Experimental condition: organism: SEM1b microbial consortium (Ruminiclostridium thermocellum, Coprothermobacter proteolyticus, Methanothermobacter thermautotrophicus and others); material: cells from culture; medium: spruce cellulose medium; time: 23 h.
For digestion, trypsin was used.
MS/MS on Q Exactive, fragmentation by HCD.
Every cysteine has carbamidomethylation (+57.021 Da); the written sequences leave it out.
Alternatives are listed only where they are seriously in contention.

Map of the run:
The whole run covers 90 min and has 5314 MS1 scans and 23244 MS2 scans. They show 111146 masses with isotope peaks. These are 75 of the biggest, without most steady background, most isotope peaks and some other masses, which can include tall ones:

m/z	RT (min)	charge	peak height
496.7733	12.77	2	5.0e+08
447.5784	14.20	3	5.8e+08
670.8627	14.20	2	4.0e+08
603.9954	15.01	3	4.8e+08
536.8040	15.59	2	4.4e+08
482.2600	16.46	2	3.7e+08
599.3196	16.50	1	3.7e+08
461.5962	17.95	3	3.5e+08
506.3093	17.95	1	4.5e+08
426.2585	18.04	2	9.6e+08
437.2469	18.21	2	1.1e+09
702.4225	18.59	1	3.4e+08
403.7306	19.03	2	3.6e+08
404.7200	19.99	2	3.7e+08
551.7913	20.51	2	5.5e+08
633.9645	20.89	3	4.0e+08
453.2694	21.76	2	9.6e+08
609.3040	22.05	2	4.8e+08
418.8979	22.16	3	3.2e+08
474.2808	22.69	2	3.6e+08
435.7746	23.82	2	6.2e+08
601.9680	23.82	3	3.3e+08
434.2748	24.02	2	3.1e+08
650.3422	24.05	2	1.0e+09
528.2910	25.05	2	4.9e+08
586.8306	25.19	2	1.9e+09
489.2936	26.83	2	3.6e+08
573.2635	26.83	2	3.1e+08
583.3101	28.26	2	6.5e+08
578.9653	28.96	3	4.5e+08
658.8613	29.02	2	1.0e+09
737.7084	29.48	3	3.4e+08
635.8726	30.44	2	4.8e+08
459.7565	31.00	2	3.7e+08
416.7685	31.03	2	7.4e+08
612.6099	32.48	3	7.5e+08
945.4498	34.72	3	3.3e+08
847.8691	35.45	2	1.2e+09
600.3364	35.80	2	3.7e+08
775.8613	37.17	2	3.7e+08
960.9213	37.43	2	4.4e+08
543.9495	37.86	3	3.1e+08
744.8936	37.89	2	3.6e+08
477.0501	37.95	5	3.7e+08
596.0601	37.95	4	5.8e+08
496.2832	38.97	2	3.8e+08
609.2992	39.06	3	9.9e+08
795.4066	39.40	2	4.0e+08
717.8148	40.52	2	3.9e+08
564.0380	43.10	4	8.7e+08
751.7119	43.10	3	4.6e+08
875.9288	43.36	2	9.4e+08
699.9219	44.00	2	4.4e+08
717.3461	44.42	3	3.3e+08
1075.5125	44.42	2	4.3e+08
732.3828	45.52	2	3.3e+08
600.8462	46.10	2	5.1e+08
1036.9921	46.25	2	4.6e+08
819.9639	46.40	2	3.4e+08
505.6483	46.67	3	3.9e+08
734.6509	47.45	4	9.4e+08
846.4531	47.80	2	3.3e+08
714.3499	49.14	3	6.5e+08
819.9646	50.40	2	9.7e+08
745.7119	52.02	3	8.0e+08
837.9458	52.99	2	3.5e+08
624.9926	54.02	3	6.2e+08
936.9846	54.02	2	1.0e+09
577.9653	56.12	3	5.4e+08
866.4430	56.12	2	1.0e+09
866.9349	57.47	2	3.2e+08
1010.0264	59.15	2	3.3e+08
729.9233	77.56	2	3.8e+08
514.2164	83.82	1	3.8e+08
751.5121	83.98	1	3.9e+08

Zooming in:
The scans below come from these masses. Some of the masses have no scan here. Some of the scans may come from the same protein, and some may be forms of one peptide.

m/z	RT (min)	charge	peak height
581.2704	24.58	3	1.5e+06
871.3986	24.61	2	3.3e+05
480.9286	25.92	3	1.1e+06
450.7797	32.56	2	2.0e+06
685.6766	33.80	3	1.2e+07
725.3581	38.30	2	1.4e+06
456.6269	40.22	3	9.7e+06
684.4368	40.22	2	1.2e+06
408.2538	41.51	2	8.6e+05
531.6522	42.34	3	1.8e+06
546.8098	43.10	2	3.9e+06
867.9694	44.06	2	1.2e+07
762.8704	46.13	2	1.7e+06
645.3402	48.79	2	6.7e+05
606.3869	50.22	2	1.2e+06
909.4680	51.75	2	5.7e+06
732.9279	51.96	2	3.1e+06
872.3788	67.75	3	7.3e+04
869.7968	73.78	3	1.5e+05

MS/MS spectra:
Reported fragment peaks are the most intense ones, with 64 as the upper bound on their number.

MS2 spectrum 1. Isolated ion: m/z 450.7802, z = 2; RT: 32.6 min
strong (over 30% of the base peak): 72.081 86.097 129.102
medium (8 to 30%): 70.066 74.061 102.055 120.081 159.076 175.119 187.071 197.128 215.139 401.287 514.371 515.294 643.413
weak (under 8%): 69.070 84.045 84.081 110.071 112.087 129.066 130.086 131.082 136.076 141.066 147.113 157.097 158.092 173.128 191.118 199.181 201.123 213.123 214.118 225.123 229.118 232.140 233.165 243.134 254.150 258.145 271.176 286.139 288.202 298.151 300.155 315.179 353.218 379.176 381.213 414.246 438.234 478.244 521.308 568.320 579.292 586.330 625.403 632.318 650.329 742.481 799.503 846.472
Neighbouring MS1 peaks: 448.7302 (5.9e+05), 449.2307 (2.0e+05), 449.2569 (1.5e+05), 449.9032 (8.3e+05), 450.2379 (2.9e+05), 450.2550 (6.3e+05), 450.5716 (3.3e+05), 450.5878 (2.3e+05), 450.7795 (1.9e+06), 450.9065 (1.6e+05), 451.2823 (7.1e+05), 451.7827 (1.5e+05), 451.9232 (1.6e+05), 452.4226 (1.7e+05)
Matched peaks: 86.097 [L/I immonium] | 643.413 [y(5)+] | 175.119 [y(1)+] | 514.371 [y(4)+] | 401.287 [y(3)+] | 102.055 [a(1)+] | 84.045 [E-H2O immonium] | 84.081 [K-NH3 immonium] | 258.145 [b(2)+] | 288.202 [y(2)+] | 625.403 [y(5)-H2O+] | 271.176 [y(2)-NH3+] | 158.092 [y(1)-NH3+] | 112.087 [R-NH3 immonium]
Leading candidate: EKELLLR - 40%; else EKELLIR - 40%
Source protein: DNA polymerase II small subunit (polB, O27456, Methanothermobacter thermautotrophicus)
Likely also present: EIGVGEIATVM[Oxidation]GR (3+), giving 232.140 [y(2)+] | 243.134 [b(2)+] | 300.155 [b(3)+] | 379.176 [y(3)+] | 478.244 [y(4)+] | 579.292 [y(5)+] | 650.329 [y(6)+]

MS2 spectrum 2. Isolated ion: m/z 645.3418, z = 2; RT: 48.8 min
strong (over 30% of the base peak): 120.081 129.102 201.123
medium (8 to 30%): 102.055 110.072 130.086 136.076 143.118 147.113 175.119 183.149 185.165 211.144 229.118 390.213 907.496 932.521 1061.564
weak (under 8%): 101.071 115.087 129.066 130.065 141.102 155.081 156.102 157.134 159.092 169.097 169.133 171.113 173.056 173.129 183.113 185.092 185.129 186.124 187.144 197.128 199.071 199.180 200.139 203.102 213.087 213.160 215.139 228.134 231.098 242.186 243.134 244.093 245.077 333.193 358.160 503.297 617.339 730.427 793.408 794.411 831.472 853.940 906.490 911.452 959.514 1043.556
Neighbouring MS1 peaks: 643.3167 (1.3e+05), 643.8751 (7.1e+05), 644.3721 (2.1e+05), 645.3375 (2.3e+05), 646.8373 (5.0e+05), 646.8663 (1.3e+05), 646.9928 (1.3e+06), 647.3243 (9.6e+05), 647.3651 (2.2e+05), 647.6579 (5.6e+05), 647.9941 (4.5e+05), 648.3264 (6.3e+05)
Matched peaks: 201.123 [a(2)+] | 129.102 [y(1)-H2O+] | 229.118 [b(2)+] | 147.113 [y(1)+] | 102.055 [E immonium] | 130.086 [y(1)-NH3+] | 390.213 [y(3)+] | 932.521 [y(8)+] | 1061.564 [y(9)+] | 159.092 [W immonium] | 617.339 [y(5)+] | 503.297 [y(4)+] | 831.472 [y(7)+] | 730.427 [y(6)+] | 358.160 [b(3)+] | 333.193 [y(2)+] | 1043.556 [y(9)-H2O+]
Leading candidate: DIETTLNIGWK - 99%
Source protein: V-type ATP synthase beta chain (atpB, L7VP93, Thermoclostridium stercorarium)

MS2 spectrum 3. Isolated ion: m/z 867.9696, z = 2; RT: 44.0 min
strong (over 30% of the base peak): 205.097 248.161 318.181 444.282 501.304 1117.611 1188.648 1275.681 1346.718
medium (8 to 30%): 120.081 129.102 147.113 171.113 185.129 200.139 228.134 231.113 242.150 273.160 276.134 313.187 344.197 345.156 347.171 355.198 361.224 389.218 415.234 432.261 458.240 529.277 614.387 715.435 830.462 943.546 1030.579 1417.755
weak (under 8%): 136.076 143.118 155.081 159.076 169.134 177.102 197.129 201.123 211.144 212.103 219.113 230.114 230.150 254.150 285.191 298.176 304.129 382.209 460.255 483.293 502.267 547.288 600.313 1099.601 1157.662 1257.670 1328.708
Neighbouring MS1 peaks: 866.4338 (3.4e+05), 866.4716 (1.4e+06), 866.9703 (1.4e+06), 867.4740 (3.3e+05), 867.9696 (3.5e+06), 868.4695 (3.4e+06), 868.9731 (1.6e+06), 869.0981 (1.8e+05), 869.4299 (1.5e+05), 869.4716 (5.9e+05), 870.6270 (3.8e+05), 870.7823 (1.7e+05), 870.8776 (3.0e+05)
Matched peaks: -
Leading candidate: unassigned

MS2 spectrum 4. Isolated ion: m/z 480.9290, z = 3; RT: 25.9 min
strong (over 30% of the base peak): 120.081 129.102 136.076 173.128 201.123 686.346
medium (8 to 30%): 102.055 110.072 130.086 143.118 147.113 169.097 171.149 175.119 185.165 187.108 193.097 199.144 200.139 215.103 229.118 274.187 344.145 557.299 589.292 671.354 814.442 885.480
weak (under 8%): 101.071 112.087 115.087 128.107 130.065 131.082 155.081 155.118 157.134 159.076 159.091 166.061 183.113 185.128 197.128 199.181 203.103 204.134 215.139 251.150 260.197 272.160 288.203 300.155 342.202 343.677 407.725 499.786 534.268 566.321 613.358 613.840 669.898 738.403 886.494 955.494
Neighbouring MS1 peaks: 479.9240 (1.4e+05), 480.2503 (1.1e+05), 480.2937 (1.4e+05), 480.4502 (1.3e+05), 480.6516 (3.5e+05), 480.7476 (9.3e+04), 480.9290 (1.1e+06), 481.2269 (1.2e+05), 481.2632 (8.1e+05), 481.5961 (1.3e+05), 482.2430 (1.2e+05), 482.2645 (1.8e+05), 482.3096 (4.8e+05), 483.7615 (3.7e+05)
Matched peaks: 686.346 [y(6)+] | 175.119 [y(1)+] | 215.103 [b(2)+] | 187.108 [a(2)+] | 274.187 [y(2)+] | 344.145 [internal DID] | 102.055 [E immonium] | 885.480 [y(8)+] | 557.299 [y(10)++] | 589.292 [y(5)+] | 814.442 [y(7)+] | 671.354 [y(12)++] | 613.840 [y(11)++] | 342.202 [internal IDL] | 407.725 [y(7)++] | 499.786 [y(9)++] | 343.677 [y(6)++] | 300.155 [internal DLA] | 738.403 [b(7)-NH3+] | 112.087 [R-NH3 immonium]
Leading candidate: VDIDLAKPGEEVR - 99%
Source protein: Glycine reductase complex component B subunits alpha and beta (Selenoprotein PB alpha/beta) (COPRO5265_0221, B5Y743, Coprothermobacter proteolyticus)

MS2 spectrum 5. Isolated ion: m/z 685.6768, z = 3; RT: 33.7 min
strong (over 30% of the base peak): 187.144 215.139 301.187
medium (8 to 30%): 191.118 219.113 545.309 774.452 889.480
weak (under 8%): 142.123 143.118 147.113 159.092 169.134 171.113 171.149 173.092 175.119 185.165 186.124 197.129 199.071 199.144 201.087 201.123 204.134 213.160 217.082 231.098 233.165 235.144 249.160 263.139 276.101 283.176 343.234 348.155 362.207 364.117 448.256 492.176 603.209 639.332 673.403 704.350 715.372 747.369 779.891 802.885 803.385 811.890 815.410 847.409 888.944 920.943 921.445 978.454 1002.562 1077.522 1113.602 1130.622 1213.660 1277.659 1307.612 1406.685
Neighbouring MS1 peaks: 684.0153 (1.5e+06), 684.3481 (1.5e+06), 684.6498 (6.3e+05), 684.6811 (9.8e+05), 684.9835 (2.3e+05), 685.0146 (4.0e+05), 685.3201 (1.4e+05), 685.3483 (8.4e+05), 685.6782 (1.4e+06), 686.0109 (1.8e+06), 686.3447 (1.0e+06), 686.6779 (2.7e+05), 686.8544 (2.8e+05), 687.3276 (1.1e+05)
Matched peaks: 147.113 [y(1)+] | 143.118 [a(2)+] | 1307.612 [y(11)+] | 978.454 [y(8)+] | 1406.685 [y(12)+] | 159.092 [W immonium] | 1077.522 [y(9)+] | 171.113 [b(2)+]
Leading candidate: IGNSYIVTEVSDEEGWKK selected as M+1 - 75%
Source protein: SpoVR family protein (Cthe_1203, A3DEQ6, Acetivibrio thermocellus), if the peptide is right

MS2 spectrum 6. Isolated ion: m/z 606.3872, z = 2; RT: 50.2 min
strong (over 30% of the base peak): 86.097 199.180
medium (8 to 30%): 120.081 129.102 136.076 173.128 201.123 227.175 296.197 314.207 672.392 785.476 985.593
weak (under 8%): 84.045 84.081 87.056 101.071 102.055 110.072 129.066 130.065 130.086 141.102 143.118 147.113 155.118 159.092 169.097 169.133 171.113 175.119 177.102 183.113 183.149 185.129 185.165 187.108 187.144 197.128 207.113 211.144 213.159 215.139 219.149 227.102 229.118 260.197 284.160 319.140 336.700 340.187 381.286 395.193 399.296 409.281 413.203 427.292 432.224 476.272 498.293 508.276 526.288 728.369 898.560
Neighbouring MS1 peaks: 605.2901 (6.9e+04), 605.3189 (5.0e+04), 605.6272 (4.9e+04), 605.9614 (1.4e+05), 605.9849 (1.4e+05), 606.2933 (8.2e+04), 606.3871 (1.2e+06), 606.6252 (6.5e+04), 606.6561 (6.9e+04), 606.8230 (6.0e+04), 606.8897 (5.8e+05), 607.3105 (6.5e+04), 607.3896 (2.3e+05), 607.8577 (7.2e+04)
Matched peaks: 86.097 [L/I immonium] | 199.180 [a(2)+] | 672.392 [y(6)+] | 985.593 [y(9)+] | 227.175 [b(2)+] | 296.197 [b(3)-H2O+] | 129.102 [y(1)-H2O+] | 785.476 [y(7)+] | 314.207 [b(3)+] | 201.123 [internal LS] | 173.128 [internal LS-CO] | 84.081 [K-NH3 immonium] | 476.272 [y(4)+] | 84.045 [E-H2O immonium] | 413.203 [internal PVSE] | 147.113 [y(1)+] | 102.055 [E immonium] | 197.128 [internal PV] | 526.288 [internal PVSEL] | 409.281 [b(4)-H2O+] | 169.133 [internal PV-CO] | 260.197 [y(2)+] | 130.086 [y(1)-NH3+] | 183.149 [internal LP-CO] | 898.560 [y(8)+] | 427.292 [b(4)+] | 284.160 [internal PVS] | 211.144 [internal LP] | 187.108 [internal VS] | 183.113 [internal LS-H2O] | 336.700 [y(6)++] | 169.097 [internal VS-H2O] | 399.296 [a(4)+]
Leading candidate: LLSILPVSELK - 99%
Source protein: V-type ATP synthase beta chain (atpB, L7VP93, Thermoclostridium stercorarium)

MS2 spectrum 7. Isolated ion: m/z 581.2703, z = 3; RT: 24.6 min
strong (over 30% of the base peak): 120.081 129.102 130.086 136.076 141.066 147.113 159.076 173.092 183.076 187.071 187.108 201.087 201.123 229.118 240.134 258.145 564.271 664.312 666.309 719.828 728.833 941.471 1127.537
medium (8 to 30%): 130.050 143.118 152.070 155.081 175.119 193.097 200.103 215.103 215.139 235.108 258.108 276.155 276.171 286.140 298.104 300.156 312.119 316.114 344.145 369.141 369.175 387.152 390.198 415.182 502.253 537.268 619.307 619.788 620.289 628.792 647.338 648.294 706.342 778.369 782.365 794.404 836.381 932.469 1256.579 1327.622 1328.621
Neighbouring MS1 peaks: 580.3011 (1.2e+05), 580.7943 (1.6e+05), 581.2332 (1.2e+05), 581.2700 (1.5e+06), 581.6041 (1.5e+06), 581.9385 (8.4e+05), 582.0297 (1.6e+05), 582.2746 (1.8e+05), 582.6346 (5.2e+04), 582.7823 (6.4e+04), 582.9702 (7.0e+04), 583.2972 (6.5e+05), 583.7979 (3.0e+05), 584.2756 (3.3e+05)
Matched peaks: 187.071 [b(2)+] | 201.123 [internal VE-CO] | 129.102 [y(1)-H2O+] | 664.312 [y(11)++] | 229.118 [internal VE] | 159.076 [a(2)+] | 147.113 [y(1)+] | 187.108 [internal DV-CO] | 120.081 [F immonium] | 728.833 [y(12)++] | 173.092 [internal EA-CO] | 1127.537 [y(9)+] | 201.087 [internal EA] | 666.309 [y(5)+] | 719.828 [y(12)-H2O++] | 258.145 [a(3)+] | 941.471 [y(7)+] | 564.271 [y(9)++] | 183.076 [internal EA-H2O] | 130.086 [y(1)-NH3+] | 794.404 [y(6)+] | 276.155 [y(2)+] | 628.792 [y(10)++] | 286.140 [b(3)+] | 537.268 [y(4)+] | 344.145 [internal DVE] | 215.103 [internal DV] | 778.369 [y(13)++] | 390.198 [y(3)+] | 620.289 [y(10)-H2O++ isotope] | 300.156 [internal VEA] | 1256.579 [y(10)+] | 258.108 [internal AEG] | 619.788 [y(10)-H2O++] | 276.171 [internal FK] | 415.182 [b(4)+] | 298.104 [internal EGE-H2O] | 316.114 [internal EGE] | 1328.621 [y(11)+ isotope] | 648.294 [y(5)-H2O+] | 1327.622 [y(11)+] | 387.152 [internal EAEG]
Leading candidate: ADVEAEGEFKEFNEK - 99%
Source protein: GumN family protein (Cthe_2676, A3DIU6, Acetivibrio thermocellus)

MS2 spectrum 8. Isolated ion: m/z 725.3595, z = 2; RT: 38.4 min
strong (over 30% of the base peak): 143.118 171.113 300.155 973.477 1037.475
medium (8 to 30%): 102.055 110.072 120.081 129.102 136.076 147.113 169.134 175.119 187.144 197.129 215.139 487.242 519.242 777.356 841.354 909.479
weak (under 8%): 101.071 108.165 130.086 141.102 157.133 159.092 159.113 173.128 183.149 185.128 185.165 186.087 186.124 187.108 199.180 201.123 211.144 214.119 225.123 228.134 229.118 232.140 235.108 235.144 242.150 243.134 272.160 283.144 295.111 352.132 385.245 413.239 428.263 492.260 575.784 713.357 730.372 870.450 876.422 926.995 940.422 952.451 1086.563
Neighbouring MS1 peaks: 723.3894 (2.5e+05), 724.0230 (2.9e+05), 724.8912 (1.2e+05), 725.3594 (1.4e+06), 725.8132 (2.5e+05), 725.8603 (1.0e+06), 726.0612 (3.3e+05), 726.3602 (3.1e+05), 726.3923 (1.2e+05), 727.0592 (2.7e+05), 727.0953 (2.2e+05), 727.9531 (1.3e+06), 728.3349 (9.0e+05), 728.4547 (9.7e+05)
Matched peaks: 171.113 [b(2)+] | 143.118 [a(2)+] | 300.155 [b(3)+] | 973.477 [y(9)-CH4SO+] | 1037.475 [y(9)+] | 169.134 [internal PV-CO] | 519.242 [y(9)++] | 102.055 [E immonium] | 197.129 [internal PV] | 841.354 [y(7)+] | 777.356 [y(7)-CH4SO+] | 215.139 [internal LE-CO] | 487.242 [y(9)-CH4SO++] | 175.119 [y(1)+] | 243.134 [internal LE] | 940.422 [y(8)+] | 232.140 [y(2)+] | 575.784 [y(10)++] | 272.160 [a(3)+] | 211.144 [internal LP] | 876.422 [y(8)-CH4SO+] | 413.239 [b(4)+] | 385.245 [a(4)+] | 492.260 [y(4)+] | 428.263 [y(4)-CH4SO+] | 159.113 [internal VS-CO] | 183.149 [internal LP-CO] | 187.108 [internal VS] | 1086.563 [y(10)-CH4SO+] | 225.123 [internal LE-H2O]
Leading candidate: GLELPVSM[Oxidation]DM[Oxidation]LGR - 99%
Source protein: V-type ATP synthase beta chain (atpB, L7VP93, Thermoclostridium stercorarium)

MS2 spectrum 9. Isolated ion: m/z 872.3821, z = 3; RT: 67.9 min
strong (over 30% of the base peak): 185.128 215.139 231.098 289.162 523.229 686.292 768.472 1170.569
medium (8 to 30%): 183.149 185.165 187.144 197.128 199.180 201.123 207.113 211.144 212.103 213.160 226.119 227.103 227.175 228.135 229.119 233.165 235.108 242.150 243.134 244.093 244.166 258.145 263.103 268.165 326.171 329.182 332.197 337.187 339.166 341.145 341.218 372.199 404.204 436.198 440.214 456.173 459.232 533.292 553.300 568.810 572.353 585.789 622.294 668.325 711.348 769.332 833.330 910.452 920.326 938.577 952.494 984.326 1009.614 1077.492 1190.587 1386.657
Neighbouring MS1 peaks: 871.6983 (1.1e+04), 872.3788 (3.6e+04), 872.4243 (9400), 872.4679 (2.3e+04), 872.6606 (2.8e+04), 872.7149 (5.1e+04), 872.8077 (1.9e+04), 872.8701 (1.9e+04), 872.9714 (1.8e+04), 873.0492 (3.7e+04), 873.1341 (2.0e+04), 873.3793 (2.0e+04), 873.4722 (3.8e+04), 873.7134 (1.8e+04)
Matched peaks: -
Leading candidate: not identified

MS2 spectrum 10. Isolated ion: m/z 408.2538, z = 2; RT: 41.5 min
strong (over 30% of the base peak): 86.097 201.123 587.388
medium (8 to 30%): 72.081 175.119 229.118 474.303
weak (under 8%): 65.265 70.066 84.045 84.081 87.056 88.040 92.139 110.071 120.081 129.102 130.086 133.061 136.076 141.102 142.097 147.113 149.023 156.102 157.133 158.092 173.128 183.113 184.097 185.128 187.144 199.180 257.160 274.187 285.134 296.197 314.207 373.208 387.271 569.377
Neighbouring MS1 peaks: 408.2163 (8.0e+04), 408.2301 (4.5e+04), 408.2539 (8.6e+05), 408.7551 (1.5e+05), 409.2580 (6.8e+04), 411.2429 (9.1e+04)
Matched peaks: 201.123 [a(2)+] | 86.097 [L/I immonium] | 587.388 [y(5)+] | 474.303 [y(4)+] | 229.118 [b(2)+] | 175.119 [y(1)+] | 72.081 [V immonium] | 257.160 [y(2)-NH3+] | 387.271 [y(3)+] | 88.040 [a(1)+] | 274.187 [y(2)+] | 569.377 [y(5)-H2O+] | 314.207 [a(3)+] | 158.092 [y(1)-NH3+]
Leading candidate: DILSIVR - 98%
Source protein: SpoVR family protein (Cthe_1203, A3DEQ6, Acetivibrio thermocellus)

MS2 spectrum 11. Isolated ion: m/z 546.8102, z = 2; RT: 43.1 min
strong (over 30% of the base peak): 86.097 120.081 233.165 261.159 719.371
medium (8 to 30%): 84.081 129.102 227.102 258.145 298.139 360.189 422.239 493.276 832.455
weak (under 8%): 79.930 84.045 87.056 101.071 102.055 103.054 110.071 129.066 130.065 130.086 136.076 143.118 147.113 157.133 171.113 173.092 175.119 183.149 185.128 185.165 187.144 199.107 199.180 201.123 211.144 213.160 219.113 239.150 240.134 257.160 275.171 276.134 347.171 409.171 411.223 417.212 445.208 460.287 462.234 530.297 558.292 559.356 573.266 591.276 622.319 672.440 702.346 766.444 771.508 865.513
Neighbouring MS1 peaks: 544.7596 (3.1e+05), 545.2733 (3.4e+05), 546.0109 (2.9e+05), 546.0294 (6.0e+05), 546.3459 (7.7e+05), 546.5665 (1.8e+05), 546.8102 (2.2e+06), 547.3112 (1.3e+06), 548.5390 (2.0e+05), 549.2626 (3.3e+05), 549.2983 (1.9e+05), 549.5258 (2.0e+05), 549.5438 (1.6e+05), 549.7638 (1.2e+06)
Matched peaks: -
Leading candidate: no reliable match

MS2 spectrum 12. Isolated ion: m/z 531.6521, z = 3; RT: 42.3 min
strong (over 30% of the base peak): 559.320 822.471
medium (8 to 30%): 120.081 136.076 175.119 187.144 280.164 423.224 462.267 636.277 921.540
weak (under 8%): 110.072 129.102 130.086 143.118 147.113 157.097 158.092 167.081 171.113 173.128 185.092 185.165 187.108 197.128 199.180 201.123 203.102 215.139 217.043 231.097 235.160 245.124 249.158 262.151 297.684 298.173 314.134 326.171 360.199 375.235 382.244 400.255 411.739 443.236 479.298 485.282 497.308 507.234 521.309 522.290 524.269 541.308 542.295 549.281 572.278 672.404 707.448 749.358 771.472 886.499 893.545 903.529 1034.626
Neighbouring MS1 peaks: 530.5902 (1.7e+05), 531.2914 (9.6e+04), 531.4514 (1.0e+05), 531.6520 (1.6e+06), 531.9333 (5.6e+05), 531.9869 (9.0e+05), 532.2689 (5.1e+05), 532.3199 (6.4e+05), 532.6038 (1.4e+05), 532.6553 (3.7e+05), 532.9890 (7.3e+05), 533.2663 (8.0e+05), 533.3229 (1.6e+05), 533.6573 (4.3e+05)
Matched peaks: 559.320 [y(5)+] | 822.471 [b(8)+] | 921.540 [b(9)+] | 280.164 [y(5)++] | 187.144 [internal IT-CO] | 462.267 [y(4)+] | 423.224 [internal PPID] | 175.119 [y(1)+] | 400.255 [b(4)+] | 672.404 [y(6)+] | 215.139 [internal IT] | 886.499 [y(8)+] | 497.308 [b(5)+] | 903.529 [b(9)-H2O+] | 173.128 [internal SL-CO] | 185.092 [internal PS] | 297.684 [b(6)++] | 541.308 [y(5)-H2O+] | 375.235 [y(3)+] | 382.244 [b(4)-H2O+] | 201.123 [internal SL] | 143.118 [internal GI-CO] | 542.295 [y(5)-NH3+] | 707.448 [b(7)+] | 893.545 [a(9)+] | 771.472 [y(7)+] | 326.171 [internal PID] | 522.290 [internal PPIDV] | 245.124 [y(2)-NH3+] | 479.298 [b(5)-H2O+] | 1034.626 [b(10)+] | 249.158 [b(5)++] | 167.081 [internal PS-H2O] | 157.097 [internal PS-CO] | 262.151 [y(2)+] | 197.128 [internal IT-H2O] | 158.092 [y(1)-NH3+] | 171.113 [internal GI] | 411.739 [b(8)++]
Leading candidate: KGITPPIDVLPSLSR - 99%
Source protein: V-type ATP synthase beta chain (atpB, L7VP93, Thermoclostridium stercorarium)

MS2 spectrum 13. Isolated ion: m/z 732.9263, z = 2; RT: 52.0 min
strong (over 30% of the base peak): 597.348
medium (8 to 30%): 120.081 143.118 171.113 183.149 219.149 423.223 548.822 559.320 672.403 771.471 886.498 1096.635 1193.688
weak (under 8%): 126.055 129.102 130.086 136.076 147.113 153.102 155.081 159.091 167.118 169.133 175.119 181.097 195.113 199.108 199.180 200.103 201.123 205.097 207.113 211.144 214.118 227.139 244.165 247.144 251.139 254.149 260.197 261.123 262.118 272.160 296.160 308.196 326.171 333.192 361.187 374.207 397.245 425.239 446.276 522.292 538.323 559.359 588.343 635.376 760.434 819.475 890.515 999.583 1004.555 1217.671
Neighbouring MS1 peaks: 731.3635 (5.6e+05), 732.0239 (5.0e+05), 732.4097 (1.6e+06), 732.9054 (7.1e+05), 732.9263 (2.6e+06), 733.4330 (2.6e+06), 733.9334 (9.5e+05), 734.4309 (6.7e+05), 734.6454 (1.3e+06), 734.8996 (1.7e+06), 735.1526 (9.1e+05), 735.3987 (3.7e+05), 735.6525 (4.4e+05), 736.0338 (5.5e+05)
Against scan 12, the neutral mass is about 128.10 Da lighter. The peaks in common include that scan's y(1)+, y(5)+, y(6)+, y(7)+ and y(8)+. Shifted by that mass: scan 12's b(4)+ to 272.160 (b(3)+ here).
Matched peaks: 597.348 [y(11)++] | 1096.635 [y(10)+] | 171.113 [b(2)+] | 559.320 [y(5)+] | 886.498 [y(8)+] | 1193.688 [y(11)+] | 143.118 [a(2)+] | 771.471 [y(7)+] | 672.403 [y(6)+] | 548.822 [y(10)++] | 183.149 [internal PI-CO] | 423.223 [internal PPID] | 999.583 [y(9)+] | 326.171 [internal PID] | 199.108 [internal TP] | 272.160 [b(3)+] | 175.119 [y(1)+] | 211.144 [internal PI] | 425.239 [internal PIDV] | 308.196 [internal PPI] | 254.149 [b(3)-H2O+] | 635.376 [internal PPIDVL] | 522.292 [internal PPIDV] | 181.097 [internal TP-H2O] | 195.113 [internal PP] | 244.165 [a(3)+] | 538.323 [internal PIDVL] | 296.160 [internal TPP] | 201.123 [internal SL] | 153.102 [b(2)-H2O+] | 167.118 [internal PP-CO] | 588.343 [y(11)-H2O++] | 397.245 [internal VLPS]
Leading candidate: GITPPIDVLPSLSR - 99%
Source protein: V-type ATP synthase beta chain (atpB, L7VP93, Thermoclostridium stercorarium)

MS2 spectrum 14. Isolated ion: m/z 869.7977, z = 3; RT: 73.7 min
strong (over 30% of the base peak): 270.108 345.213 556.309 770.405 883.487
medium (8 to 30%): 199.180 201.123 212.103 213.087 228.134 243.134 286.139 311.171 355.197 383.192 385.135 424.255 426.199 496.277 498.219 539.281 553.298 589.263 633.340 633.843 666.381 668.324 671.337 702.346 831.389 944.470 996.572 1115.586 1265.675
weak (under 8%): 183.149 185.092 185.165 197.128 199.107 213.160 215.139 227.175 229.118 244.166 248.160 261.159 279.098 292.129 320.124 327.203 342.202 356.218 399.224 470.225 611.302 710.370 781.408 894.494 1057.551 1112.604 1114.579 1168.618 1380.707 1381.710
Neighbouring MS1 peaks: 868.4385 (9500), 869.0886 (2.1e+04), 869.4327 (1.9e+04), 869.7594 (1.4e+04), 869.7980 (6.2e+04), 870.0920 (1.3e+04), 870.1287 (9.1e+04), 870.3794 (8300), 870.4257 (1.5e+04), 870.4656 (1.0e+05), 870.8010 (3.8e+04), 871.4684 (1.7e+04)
Matched peaks: 556.309 [y(5)+] | 345.213 [y(3)+] | 270.108 [internal DPG] | 883.487 [y(8)+] | 770.405 [y(7)+] | 212.103 [internal PN] | 311.171 [internal PNV] | 1265.675 [y(12)+] | 385.135 [internal DPGD] | 944.470 [b(8)+] | 671.337 [y(6)+] | 553.298 [internal PNVLE] | 666.381 [internal PNVLEI] | 633.843 [y(12)++ isotope] | 383.192 [internal GIDP] | 831.389 [b(7)+] | 199.180 [internal II-CO] | 633.340 [y(12)++] | 589.263 [b(5)+] | 496.277 [internal PGDII] | 286.139 [internal GID] | 243.134 [internal LE] | 201.123 [internal ID-CO] | 702.346 [b(6)+] | 426.199 [internal DPNV] | 996.572 [y(9)+] | 539.281 [y(5)-NH3+] | 424.255 [internal PNVL] | 1115.586 [b(10)+ isotope] | 213.087 [internal DP] | 227.175 [internal II] | 1168.618 [y(11)+] | 1057.551 [b(9)+] | 1114.579 [b(10)+] | 248.160 [y(2)+] | 399.224 [internal IGID] | 185.092 [internal DP-CO] | 356.218 [internal LEI] | 1381.710 [y(13)+ isotope] | 229.118 [internal ID] | 185.165 [internal VL-CO] | 213.160 [internal VL] | 215.139 [internal LE-CO] | 327.203 [y(3)-H2O+] | 342.202 [internal VLE] | 1380.707 [y(13)+] | 279.098 [b(2)+] | 199.107 [internal PT]
Leading candidate: YDPNVLEIIGIDPGDIIVDPNPTK - 90%
Source protein: Cellulosomal-scaffolding protein A (cipA, Q06851, Acetivibrio thermocellus)

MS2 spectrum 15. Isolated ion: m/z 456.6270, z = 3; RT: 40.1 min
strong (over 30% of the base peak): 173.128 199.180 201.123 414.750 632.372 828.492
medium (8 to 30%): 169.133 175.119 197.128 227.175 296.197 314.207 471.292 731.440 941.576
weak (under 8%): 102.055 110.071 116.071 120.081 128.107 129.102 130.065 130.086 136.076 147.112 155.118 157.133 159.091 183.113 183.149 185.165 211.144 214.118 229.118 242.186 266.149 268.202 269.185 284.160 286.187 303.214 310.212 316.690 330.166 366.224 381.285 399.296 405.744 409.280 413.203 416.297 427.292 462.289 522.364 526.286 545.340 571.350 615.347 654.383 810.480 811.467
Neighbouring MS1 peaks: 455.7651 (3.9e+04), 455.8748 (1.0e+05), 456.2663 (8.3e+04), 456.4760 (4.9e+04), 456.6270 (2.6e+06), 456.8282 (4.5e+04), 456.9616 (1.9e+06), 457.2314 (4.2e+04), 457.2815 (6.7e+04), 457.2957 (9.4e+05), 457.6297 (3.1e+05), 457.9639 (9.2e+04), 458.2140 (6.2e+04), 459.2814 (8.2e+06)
Relative to scan 6, this peptide measures about 156.10 Da heavier. Shared peaks include scan 6's b(2)+, b(3)+ and b(4)+. Shifted by that mass, divided by the ion's charge: that scan's y(1)+ to 303.214 (y(2)+ here), y(2)+ to 416.297 (y(3)+ here), y(4)+ to 632.372 (y(5)+ here), y(6)+ to 828.492 (y(7)+ here), y(6)++ to 414.750 (y(7)++ here).
Matched peaks: 828.492 [y(7)+] | 199.180 [a(2)+] | 201.123 [internal LS] | 173.128 [internal LS-CO] | 414.750 [y(7)++] | 632.372 [y(5)+] | 169.133 [internal PV-CO] | 227.175 [b(2)+] | 471.292 [y(8)++] | 175.119 [y(1)+] | 296.197 [b(3)-H2O+] | 731.440 [y(6)+] | 941.576 [y(8)+] | 314.207 [b(3)+] | 197.128 [internal PV] | 416.297 [y(3)+] | 211.144 [internal LP] | 183.149 [internal LP-CO] | 811.467 [y(7)-NH3+] | 545.340 [y(4)+] | 316.690 [y(5)++] | 571.350 [y(10)++] | 366.224 [y(6)++] | 409.280 [b(4)-H2O+] | 303.214 [y(2)+] | 810.480 [y(7)-H2O+] | 405.744 [y(7)-H2O++] | 413.203 [internal PVSE] | 526.286 [internal PVSEL] | 310.212 [internal LPV] | 284.160 [internal PVS] | 183.113 [internal LS-H2O] | 102.055 [E immonium] | 522.364 [b(5)-H2O+] | 399.296 [a(4)+] | 427.292 [b(4)+] | 286.187 [y(2)-NH3+] | 654.383 [internal PVSELK] | 242.186 [internal LK] | 615.347 [y(5)-NH3+] | 330.166 [internal SEL] | 462.289 [y(8)-H2O++] | 266.149 [internal PVS-H2O]
Leading candidate: LLSILPVSELKR - 99%
Source protein: V-type ATP synthase beta chain (atpB, L7VP93, Thermoclostridium stercorarium)

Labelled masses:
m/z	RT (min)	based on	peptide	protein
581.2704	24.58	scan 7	ADVEAEGEFKEFNEK	GumN family protein (A3DIU6)
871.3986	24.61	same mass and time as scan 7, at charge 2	ADVEAEGEFKEFNEK	GumN family protein (A3DIU6)
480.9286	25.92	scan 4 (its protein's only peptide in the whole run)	VDIDLAKPGEEVR	Glycine reductase complex component B subunits alpha and beta (Selenoprotein PB alpha/beta) (B5Y743) (rests on one peptide)
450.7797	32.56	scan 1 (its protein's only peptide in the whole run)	EKELLLR (I or L uncertain)	polB (rests on one peptide)
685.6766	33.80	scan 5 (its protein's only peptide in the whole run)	IGNSYIVTEVSDEEGWKK selected as M+1 (uncertain)	SpoVR family protein (A3DEQ6), if the peptide is right (rests on one peptide)
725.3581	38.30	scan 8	GLELPVSM[Oxidation]DM[Oxidation]LGR	atpB
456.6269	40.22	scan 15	LLSILPVSELKR	atpB
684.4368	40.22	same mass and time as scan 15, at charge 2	LLSILPVSELKR	atpB
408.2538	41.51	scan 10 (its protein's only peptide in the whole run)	DILSIVR	SpoVR family protein (A3DEQ6) (rests on one peptide)
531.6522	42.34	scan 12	KGITPPIDVLPSLSR	atpB
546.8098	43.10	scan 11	unknown	-
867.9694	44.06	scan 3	unknown	-
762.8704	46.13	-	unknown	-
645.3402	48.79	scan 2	DIETTLNIGWK	atpB
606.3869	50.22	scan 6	LLSILPVSELK	atpB
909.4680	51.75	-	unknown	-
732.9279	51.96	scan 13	GITPPIDVLPSLSR	atpB
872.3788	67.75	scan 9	unknown	-
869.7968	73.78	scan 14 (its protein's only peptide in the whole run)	YDPNVLEIIGIDPGDIIVDPNPTK	cipA (rests on one peptide)

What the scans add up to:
- Scans 2, 6, 8, 12, 13 and 15: 6 peptides of V-type ATP synthase beta chain (atpB, L7VP93, Thermoclostridium stercorarium). These scans cover residues 76-88, 336-350 and 422-444 of its 459 residues.